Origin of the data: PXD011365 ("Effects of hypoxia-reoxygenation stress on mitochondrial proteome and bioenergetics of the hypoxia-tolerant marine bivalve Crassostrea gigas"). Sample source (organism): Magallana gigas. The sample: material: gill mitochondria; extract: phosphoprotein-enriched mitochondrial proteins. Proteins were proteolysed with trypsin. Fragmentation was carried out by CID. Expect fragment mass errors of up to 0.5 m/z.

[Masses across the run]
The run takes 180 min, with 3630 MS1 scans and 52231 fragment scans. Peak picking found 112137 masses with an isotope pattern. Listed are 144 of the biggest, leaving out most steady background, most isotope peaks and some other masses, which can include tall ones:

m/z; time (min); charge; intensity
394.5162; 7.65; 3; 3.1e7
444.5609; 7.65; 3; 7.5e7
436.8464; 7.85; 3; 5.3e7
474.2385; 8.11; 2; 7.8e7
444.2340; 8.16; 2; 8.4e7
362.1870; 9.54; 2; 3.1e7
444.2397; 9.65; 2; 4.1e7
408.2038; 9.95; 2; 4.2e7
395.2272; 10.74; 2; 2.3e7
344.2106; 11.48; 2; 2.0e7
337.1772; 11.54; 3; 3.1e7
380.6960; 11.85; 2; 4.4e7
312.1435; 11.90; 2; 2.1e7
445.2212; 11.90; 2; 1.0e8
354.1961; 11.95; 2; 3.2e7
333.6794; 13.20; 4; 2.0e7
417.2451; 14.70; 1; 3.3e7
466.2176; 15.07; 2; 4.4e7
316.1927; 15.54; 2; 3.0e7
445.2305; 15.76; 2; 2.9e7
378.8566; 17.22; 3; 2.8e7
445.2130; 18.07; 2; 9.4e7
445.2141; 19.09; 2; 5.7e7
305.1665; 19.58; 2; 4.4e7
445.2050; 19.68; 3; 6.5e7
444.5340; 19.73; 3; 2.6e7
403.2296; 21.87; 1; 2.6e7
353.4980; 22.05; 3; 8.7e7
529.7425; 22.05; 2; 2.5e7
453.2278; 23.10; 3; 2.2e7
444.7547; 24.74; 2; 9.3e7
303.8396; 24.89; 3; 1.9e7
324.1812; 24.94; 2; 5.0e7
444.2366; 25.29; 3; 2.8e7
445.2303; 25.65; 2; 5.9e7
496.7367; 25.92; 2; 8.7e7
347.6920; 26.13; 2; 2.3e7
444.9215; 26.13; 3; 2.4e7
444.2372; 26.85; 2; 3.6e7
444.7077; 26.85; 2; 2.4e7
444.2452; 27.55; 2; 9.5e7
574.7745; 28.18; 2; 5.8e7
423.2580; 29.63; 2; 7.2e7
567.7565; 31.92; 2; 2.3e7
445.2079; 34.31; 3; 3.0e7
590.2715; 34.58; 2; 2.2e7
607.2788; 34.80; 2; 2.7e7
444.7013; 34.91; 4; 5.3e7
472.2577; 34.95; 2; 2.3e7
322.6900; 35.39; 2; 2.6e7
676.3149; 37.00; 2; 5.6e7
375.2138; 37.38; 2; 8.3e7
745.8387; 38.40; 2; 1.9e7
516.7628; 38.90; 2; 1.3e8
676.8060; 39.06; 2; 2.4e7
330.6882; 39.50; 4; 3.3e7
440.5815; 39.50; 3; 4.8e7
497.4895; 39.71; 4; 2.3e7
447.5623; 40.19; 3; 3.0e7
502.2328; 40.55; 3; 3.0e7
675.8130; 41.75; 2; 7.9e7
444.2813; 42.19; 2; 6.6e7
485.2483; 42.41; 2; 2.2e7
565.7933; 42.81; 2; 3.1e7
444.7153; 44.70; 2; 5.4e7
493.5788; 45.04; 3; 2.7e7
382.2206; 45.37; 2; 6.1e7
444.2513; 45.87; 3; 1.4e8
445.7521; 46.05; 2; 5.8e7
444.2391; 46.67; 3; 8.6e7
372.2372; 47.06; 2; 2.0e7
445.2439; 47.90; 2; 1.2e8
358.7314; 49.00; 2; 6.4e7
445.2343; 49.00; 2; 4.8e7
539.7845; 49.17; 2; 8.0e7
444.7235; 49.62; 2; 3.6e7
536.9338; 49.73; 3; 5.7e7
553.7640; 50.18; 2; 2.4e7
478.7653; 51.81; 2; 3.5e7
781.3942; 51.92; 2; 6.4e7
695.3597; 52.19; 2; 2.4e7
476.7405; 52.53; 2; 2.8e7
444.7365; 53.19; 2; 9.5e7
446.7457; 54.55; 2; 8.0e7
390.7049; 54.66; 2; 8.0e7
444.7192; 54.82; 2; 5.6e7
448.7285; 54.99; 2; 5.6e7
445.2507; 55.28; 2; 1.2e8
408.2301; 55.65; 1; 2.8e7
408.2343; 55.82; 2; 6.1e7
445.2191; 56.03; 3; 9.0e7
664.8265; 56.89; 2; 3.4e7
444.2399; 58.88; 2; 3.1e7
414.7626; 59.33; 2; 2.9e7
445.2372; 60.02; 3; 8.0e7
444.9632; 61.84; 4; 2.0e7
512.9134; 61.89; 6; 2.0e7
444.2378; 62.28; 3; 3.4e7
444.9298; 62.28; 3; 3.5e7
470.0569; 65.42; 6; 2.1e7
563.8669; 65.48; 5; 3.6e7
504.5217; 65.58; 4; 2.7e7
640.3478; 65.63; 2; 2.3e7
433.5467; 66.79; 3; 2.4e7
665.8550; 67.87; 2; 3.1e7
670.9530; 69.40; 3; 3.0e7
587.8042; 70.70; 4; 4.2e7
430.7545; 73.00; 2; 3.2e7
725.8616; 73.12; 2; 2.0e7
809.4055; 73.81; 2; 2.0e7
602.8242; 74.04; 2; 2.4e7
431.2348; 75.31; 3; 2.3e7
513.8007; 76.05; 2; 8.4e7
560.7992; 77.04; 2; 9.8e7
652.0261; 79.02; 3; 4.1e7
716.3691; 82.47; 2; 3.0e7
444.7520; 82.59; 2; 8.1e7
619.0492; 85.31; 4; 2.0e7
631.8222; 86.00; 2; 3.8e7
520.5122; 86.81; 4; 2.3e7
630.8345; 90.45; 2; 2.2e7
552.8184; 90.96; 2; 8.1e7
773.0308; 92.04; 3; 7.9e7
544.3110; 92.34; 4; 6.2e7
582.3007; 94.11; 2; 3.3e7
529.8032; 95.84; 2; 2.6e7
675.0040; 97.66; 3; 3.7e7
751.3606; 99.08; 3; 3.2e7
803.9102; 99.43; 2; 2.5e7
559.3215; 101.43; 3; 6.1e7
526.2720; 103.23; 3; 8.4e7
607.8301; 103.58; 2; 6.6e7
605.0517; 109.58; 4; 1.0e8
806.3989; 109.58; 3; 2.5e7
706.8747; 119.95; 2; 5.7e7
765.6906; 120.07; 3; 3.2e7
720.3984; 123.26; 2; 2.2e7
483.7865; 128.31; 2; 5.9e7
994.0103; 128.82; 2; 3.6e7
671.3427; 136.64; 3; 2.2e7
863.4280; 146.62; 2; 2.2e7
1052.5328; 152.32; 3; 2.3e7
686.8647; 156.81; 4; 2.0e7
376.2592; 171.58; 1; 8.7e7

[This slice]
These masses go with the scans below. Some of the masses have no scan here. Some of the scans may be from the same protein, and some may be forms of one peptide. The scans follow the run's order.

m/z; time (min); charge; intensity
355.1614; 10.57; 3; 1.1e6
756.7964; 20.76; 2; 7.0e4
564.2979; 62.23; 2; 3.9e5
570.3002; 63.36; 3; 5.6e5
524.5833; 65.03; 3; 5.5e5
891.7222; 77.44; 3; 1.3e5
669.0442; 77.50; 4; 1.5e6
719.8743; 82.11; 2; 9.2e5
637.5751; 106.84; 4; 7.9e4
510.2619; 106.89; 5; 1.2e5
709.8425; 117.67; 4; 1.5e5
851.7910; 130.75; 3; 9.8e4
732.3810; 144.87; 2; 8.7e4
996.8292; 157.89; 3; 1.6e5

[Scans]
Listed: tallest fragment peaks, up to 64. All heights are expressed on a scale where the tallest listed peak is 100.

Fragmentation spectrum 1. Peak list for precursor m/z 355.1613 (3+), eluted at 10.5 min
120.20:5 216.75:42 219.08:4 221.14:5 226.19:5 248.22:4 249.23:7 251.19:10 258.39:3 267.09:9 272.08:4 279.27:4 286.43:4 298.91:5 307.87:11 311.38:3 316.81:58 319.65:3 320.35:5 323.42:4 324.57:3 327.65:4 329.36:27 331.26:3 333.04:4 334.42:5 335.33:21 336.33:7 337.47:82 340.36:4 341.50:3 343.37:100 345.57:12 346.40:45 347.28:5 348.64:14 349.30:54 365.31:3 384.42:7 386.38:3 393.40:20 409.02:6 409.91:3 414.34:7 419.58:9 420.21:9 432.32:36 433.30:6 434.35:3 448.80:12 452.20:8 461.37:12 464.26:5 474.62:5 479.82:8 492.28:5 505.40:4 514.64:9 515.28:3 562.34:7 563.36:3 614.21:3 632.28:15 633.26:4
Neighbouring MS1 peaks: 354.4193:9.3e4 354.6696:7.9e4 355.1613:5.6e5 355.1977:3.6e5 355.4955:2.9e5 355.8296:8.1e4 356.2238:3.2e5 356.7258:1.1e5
Candidates, best first:
1. DYHTDPSTK - 0.95
From: Calcium-transporting ATPase (A0A8W8LZZ6, Magallana gigas)
Matched peaks:
y4++	216.75
y2+	248.22
a2+	251.19
b2+	279.27
b5-H2O++	307.87
b5++	316.81
y3+	335.33
precursor-H2O+++	349.30
y7++	393.40
y4+	432.32
y4+ isotope	433.30
b5+	632.28
b5+ isotope	633.26

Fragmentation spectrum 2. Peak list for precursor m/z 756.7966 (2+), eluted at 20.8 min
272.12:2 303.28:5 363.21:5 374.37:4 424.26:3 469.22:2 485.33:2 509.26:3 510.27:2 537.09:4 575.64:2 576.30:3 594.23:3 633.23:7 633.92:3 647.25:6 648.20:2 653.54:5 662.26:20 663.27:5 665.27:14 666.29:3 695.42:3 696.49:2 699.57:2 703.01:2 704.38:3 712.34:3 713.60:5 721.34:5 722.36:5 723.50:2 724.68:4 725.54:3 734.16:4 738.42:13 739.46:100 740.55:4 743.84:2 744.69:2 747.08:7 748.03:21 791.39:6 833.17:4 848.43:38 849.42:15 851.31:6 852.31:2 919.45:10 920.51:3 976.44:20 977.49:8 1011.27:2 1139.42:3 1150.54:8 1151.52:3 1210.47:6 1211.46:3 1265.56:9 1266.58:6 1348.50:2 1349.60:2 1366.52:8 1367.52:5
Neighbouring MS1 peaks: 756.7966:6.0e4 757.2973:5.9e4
Candidates, best first:
1. SC(+57.02)DC(+71.04)GAGEC(+57.02)QAGVK - 0.90
From: Alanine--glyoxylate aminotransferase 2, mitochondrial (A0A8W8K423, Magallana gigas)
Matched peaks:
y3+	303.28
b3+	363.21
y4+	374.37
y5-NH3+	485.33
a4+	509.26
b4+	537.09
b5+	594.23
b6-H2O+	647.25
y6+	662.26
y6+ isotope	663.27
b6+	665.27
b6+ isotope	666.29
precursor-H2O++	748.03
y7+	791.39
y8+	848.43
y8+ isotope	849.42
b8+	851.31
b8+ isotope	852.31
y9+	919.45
y9+ isotope	920.51
y10+	976.44
y10+ isotope	977.49
b9+	1011.27
b10+	1139.42
y11+	1150.54
y11+ isotope	1151.52
b11+	1210.47
b11+ isotope	1211.46
y12+	1265.56
y12+ isotope	1266.58
b13-H2O+	1348.50
b13+	1366.52
b13+ isotope	1367.52

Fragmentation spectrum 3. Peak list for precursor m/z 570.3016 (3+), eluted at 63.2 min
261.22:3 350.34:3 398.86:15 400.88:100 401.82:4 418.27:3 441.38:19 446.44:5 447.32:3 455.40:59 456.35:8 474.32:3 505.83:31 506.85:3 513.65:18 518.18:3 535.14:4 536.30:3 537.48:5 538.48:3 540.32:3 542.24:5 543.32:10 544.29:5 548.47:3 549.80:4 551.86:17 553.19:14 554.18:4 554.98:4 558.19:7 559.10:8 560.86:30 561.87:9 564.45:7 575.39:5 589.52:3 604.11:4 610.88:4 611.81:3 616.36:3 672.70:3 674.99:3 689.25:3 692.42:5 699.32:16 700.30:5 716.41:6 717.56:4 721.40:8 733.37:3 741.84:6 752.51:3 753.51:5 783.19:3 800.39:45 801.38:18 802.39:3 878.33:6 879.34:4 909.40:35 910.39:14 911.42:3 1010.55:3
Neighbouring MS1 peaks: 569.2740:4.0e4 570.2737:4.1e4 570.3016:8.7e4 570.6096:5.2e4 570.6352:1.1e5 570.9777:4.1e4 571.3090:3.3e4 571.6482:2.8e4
Candidates, best first:
1. NREGIEPLPVEDVNK - 0.90
From: Alanine--glyoxylate aminotransferase 2, mitochondrial (A0A8W8K423, Magallana gigas)
Matched peaks:
y2+	261.22
b7++	398.86
y7++	400.88
b8++	455.40
y9++	505.83
b10++ or b5-NH3+	553.19
b6+	699.32
b6+ isotope	700.30
y7+	800.39
y7+ isotope	801.38
b8+	909.40
b8+ isotope	910.39
y9+	1010.55

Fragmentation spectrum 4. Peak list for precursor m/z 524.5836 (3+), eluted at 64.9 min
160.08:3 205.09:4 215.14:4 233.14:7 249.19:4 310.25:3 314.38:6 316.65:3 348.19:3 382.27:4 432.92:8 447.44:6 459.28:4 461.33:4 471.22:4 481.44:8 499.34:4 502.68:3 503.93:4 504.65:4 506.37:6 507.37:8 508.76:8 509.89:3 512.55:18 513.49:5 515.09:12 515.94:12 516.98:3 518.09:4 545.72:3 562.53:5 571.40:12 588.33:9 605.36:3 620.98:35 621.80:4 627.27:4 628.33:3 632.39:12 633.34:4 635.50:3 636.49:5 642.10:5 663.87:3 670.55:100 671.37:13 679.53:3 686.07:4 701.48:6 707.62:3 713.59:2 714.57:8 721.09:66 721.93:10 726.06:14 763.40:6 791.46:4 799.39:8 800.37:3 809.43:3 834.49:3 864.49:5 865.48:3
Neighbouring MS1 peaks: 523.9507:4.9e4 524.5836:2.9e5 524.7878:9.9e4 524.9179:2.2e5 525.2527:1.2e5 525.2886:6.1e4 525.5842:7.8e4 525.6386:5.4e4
Candidates, best first:
1. MTVVQSYMGGAHYK - 0.99
From: Calcium-transporting ATPase (A0A8W8LZZ6, Magallana gigas)
Matched peaks:
b2+	233.14
y2+	310.25
y7++	382.27
y9++	507.37
y10++	571.40
y11++	620.98
y6+	632.39
y6+ isotope	633.34
y12++	670.55
y13++	721.09
y7+	763.40
b7+	809.43

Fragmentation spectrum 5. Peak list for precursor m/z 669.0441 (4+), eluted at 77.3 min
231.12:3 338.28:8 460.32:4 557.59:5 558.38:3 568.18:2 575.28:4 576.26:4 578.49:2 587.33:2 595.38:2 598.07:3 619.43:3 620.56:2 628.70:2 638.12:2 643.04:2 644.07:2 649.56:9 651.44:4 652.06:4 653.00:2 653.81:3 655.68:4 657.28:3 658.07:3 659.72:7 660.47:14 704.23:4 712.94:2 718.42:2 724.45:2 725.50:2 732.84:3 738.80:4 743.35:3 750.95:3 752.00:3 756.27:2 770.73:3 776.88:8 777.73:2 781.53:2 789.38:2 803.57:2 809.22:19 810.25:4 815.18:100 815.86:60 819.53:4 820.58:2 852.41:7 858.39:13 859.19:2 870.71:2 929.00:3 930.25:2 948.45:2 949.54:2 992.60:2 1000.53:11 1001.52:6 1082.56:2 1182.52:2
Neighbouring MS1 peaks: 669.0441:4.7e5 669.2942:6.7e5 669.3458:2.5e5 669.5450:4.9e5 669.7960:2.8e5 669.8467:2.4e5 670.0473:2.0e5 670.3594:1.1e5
Candidates, best first:
1. TEDNEEVIKDNHDWEDEDSVVR - 0.99
From: Calcium-transporting ATPase (A0A8W8LZZ6, Magallana gigas)
Matched peaks:
b2+	231.12
y5+	575.28
b12++	712.94
b6+	718.42
y12++	750.95
y20-H2O+++	809.22
y20+++	815.18
y7+	819.53
y7+ isotope	820.58
y21+++	858.39
y15++	929.00
y8+	948.45

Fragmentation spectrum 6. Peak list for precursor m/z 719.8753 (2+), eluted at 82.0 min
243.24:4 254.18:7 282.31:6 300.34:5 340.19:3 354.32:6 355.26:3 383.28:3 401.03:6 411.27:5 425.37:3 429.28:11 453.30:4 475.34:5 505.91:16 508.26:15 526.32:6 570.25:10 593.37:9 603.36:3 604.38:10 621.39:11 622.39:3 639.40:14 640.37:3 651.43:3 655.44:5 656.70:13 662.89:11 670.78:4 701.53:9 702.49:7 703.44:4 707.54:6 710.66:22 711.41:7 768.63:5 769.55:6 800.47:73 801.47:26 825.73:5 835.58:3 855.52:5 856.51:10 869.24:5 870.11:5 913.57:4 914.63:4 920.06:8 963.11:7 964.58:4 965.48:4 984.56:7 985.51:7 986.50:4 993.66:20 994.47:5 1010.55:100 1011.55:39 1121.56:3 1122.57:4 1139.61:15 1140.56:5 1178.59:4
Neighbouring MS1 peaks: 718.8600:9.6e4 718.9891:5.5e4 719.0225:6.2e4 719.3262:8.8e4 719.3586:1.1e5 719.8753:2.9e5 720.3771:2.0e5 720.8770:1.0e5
Against scan 3, this peptide measures about 270.15 Da lighter. Recurring here: that scan's y7+, y9+ and y9++. Moved by the same mass: that scan's b6+ to 429.28 (b4+ here), b8+ to 639.40 (b6+ here).
Candidates, best first:
1. EGIEPLPVEDVNK - 0.99
From: Alanine--glyoxylate aminotransferase 2, mitochondrial (A0A8W8K423, Magallana gigas)
Matched peaks:
y2-H2O+	243.24
b3-H2O+	282.31
b3+	300.34
b4-H2O+	411.27
b4+	429.28
y4+	475.34
y9++	505.91
b5-H2O+	508.26
b5+	526.32
y10++	570.25
y5+	604.38
b6-H2O+	621.39
b6-H2O+ isotope	622.39
b6+	639.40
b6+ isotope	640.37
y12++	655.44
y7+	800.47
y7+ isotope	801.47
b8+	835.58
y8+	913.57
b9+	964.58
y9-NH3+	993.66
y9-NH3+ isotope	994.47
y9+	1010.55
y9+ isotope	1011.55
y10-H2O+	1121.56
y10-NH3+	1122.57
y10+	1139.61
y10+ isotope	1140.56
b11+	1178.59

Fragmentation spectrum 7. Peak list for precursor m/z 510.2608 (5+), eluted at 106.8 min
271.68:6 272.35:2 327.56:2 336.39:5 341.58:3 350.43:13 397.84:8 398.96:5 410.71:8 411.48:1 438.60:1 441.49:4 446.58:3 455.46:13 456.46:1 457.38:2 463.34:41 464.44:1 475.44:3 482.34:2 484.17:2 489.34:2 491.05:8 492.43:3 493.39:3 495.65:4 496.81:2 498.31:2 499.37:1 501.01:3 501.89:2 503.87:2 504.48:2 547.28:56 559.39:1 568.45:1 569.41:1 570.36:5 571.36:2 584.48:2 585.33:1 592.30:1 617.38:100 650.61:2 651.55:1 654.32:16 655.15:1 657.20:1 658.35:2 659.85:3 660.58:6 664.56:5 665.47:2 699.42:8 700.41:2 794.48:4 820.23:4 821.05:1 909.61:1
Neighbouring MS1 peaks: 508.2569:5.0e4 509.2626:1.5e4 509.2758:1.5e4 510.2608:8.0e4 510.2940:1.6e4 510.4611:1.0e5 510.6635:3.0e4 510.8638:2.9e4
Candidates, best first:
1. NREGIEPLPVEDVNKVWEHMR - 0.90
From: Alanine--glyoxylate aminotransferase 2, mitochondrial (A0A8W8K423, Magallana gigas)
Matched peaks:
b6++	350.43
b8++	455.46
b4+	457.38
b9++	503.87
y13+++	547.28
b5+	570.36
b5+ isotope	571.36
y15+++	617.38
b6+	699.42
b6+ isotope	700.41

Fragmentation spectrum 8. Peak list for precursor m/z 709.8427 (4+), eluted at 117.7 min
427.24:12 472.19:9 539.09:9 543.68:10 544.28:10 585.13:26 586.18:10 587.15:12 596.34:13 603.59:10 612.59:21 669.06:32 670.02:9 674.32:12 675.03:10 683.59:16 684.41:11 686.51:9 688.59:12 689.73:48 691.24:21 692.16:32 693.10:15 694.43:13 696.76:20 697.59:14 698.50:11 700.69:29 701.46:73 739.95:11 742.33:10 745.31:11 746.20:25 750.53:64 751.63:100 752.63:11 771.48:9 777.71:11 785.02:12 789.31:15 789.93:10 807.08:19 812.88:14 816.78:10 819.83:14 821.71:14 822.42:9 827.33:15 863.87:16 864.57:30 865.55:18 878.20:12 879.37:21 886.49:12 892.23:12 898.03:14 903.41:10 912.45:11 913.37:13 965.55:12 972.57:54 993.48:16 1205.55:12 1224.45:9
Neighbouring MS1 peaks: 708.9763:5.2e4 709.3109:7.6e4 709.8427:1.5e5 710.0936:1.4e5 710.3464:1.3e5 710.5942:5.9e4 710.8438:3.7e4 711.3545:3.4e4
Candidates, best first:
1. (-17.03)-QMDNLWHTTNIYLHPTIHQYAEK - 0.99
From: Alanine--glyoxylate aminotransferase 2, mitochondrial (A0A8W8K423, Magallana gigas)
Matched peaks:
b4+	472.19
b5+	585.13
b5+ isotope	586.18
y11++	669.06
y17+++	689.73
y12++	750.53
b6+	771.48
y13++	807.08
y14++	863.87
y8-NH3+	972.57
b10+	1224.45

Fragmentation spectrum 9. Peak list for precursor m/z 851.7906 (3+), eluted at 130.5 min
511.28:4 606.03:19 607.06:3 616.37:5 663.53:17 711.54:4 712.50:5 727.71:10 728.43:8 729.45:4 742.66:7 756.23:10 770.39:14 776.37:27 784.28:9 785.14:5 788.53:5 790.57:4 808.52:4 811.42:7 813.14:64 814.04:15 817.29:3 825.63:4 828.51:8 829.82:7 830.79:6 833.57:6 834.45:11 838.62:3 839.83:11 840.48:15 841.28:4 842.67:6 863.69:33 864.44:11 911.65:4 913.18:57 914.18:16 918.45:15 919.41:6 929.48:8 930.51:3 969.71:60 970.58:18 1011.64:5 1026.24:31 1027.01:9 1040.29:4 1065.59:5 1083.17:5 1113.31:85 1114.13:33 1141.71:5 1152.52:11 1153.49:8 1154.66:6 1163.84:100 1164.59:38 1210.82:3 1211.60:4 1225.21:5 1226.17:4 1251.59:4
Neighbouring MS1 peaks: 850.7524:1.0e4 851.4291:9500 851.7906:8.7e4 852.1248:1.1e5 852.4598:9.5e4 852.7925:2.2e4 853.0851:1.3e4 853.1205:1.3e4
Candidates, best first:
1. NLTC(+71.04)ILVTGIEDPVRDEVPASIK - 0.75
2. none of these - 0.25
From: Calcium-transporting ATPase (A0A8W8LZZ6, Magallana gigas), if the peptide is right
Matched peaks:
y11++ or b11-H2O++	606.03
b5+	616.37
y12++ or b12-H2O++	663.53
y13++	727.71
y21+++	776.37
y14++	784.28
b7-NH3+	811.42
y15++	813.14
b7+	828.51
b15-H2O++ or b15-NH3++	839.83
y8-H2O+	840.48
y8-H2O+ isotope	841.28
y16++	863.69
y17++	913.18
b8+	929.48
b8+ isotope	930.51
y18++	969.71
y19++	1026.24
y20++	1113.31
y21++	1163.84

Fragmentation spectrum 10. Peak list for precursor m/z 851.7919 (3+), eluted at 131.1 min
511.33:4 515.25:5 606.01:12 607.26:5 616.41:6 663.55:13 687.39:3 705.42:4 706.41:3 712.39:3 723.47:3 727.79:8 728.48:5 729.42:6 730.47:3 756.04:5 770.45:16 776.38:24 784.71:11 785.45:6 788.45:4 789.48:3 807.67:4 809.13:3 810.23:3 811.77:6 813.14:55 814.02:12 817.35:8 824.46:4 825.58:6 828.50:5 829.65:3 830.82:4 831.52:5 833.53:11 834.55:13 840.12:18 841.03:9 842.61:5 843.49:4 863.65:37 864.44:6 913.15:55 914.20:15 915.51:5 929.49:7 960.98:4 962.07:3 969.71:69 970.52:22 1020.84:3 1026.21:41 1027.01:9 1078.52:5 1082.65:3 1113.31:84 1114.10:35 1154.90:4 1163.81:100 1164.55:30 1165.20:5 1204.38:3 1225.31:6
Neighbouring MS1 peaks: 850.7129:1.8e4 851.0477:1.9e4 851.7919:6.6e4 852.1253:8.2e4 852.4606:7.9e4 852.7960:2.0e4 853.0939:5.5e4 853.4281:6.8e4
Candidates, best first:
1. NLTC(+71.04)ILVTGIEDPVRDEVPASIK - 0.75
2. none of these - 0.25
From: Calcium-transporting ATPase (A0A8W8LZZ6, Magallana gigas), if the peptide is right
Matched peaks:
y5+	515.25
y11++ or b11-H2O++	606.01
b5+	616.41
y12++ or b12-H2O++	663.55
y13++	727.79
b6+	729.42
b6+ isotope	730.47
b14++	770.45
y21+++	776.38
y14++	784.71
y15++	813.14
b7+	828.50
b7+ isotope	829.65
y16++	863.65
y17++	913.15
b8+	929.49
y18++	969.71
y19++	1026.21
y20++	1113.31
y21++	1163.81

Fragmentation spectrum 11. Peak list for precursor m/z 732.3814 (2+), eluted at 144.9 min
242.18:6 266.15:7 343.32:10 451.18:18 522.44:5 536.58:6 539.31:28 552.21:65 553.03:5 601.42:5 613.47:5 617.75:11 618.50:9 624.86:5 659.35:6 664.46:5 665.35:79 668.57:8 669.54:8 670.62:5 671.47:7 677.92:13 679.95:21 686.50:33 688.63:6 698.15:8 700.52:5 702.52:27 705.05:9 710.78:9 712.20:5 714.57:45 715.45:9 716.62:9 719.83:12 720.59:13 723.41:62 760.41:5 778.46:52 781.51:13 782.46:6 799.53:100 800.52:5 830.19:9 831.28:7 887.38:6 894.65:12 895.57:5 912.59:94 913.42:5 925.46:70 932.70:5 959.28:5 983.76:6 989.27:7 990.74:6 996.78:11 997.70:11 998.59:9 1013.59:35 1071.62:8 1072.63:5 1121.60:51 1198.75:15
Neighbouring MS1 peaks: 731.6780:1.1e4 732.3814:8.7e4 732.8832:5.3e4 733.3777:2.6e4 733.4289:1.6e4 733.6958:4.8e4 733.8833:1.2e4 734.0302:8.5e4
Candidates, best first:
1. QLTDMPLLSFGNK - 0.65
2. QLTDMPLSLFGNK - 0.10
3. none of these - 0.25
Matched peaks (best match):
b2+	242.18
b3+	343.32
y5+	552.21
y5+ isotope	553.03
y6+	665.35
y12++ or b6-H2O+	668.57
b6+	686.50
precursor-H2O++	723.41
y7-H2O+	760.41
y7+	778.46
b7-H2O+	781.51
b7+	799.53
b7+ isotope	800.52
b8-H2O+	894.65
b8+	912.59
b8+ isotope	913.42
y10+	1121.60

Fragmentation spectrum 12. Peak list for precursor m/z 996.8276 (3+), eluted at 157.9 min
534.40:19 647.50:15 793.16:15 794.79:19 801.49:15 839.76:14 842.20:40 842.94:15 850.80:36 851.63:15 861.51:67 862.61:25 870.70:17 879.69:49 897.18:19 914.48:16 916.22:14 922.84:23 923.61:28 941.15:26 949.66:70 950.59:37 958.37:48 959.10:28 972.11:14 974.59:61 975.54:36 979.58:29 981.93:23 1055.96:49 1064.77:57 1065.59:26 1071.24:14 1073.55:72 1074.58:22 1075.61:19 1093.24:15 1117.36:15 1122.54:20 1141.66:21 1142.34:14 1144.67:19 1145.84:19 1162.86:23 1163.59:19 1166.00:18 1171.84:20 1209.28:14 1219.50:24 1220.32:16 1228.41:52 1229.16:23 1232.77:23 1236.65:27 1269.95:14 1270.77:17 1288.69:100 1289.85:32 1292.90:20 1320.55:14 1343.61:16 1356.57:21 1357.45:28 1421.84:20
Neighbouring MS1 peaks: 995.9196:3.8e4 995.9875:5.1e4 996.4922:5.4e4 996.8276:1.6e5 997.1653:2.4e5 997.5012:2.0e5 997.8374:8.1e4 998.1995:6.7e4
Candidates, best first:
1. ALHFNTYGGNPLAC(+71.04)AVGSAVLDVIEEEK - 0.70
2. none of these - 0.30
From: Alanine--glyoxylate aminotransferase 2, mitochondrial (A0A8W8K423, Magallana gigas), if the peptide is right
Matched peaks:
y4+	534.40
y5+	647.50
b15++	801.49
b16-H2O++	842.20
b16++	850.80
y7+	861.51
y7+ isotope	862.61
b17-H2O++	870.70
b17++	879.69
b18++	922.84
b19-H2O++	949.66
b19++	958.37
y8+	974.59
y8+ isotope	975.54
b21++	1064.77
y9+	1073.55
y9+ isotope	1074.58
b22++	1122.54
y10+	1144.67
b23-H2O++	1162.86
b23++	1171.84
b24++	1228.41
y12-H2O+	1270.77
y12+	1288.69
y12+ isotope	1289.85
b25++	1292.90
b13+	1356.57
b26++	1357.45
b27++	1421.84

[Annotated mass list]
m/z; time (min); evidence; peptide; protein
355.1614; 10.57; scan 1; DYHTDPSTK; Calcium-transporting ATPase (A0A8W8LZZ6)
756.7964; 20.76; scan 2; SC(+57.02)DC(+71.04)GAGEC(+57.02)QAGVK; Alanine--glyoxylate aminotransferase 2, mitochondrial (A0A8W8K423)
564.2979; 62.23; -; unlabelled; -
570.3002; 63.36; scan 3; NREGIEPLPVEDVNK; Alanine--glyoxylate aminotransferase 2, mitochondrial (A0A8W8K423)
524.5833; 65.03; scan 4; MTVVQSYMGGAHYK; Calcium-transporting ATPase (A0A8W8LZZ6)
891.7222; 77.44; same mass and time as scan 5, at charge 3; TEDNEEVIKDNHDWEDEDSVVR; Calcium-transporting ATPase (A0A8W8LZZ6)
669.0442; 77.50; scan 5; TEDNEEVIKDNHDWEDEDSVVR; Calcium-transporting ATPase (A0A8W8LZZ6)
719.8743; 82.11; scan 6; EGIEPLPVEDVNK; Alanine--glyoxylate aminotransferase 2, mitochondrial (A0A8W8K423)
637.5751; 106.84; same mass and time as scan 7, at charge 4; NREGIEPLPVEDVNKVWEHMR; Alanine--glyoxylate aminotransferase 2, mitochondrial (A0A8W8K423)
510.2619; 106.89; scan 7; NREGIEPLPVEDVNKVWEHMR; Alanine--glyoxylate aminotransferase 2, mitochondrial (A0A8W8K423)
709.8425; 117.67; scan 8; (-17.03)-QMDNLWHTTNIYLHPTIHQYAEK; Alanine--glyoxylate aminotransferase 2, mitochondrial (A0A8W8K423)
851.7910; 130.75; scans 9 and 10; NLTC(+71.04)ILVTGIEDPVRDEVPASIK (uncertain); Calcium-transporting ATPase (A0A8W8LZZ6), if the peptide is right
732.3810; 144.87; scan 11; QLTDMPLLSFGNK (uncertain); -
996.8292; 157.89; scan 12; ALHFNTYGGNPLAC(+71.04)AVGSAVLDVIEEEK (uncertain); Alanine--glyoxylate aminotransferase 2, mitochondrial (A0A8W8K423), if the peptide is right

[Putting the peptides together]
- Scans 1, 4 and 5: 3 peptides of Calcium-transporting ATPase (A0A8W8LZZ6, Magallana gigas). These scans cover residues 500-513 and 667-697 of its 1198 residues. Scans 9 and 10 may belong here too.
- Scans 2, 3, 6, 7 and 8: 5 peptides of Alanine--glyoxylate aminotransferase 2, mitochondrial (A0A8W8K423, Magallana gigas). These scans cover residues 107-129, 228-241 and 422-442 of its 486 residues. Scan 12 may belong here too.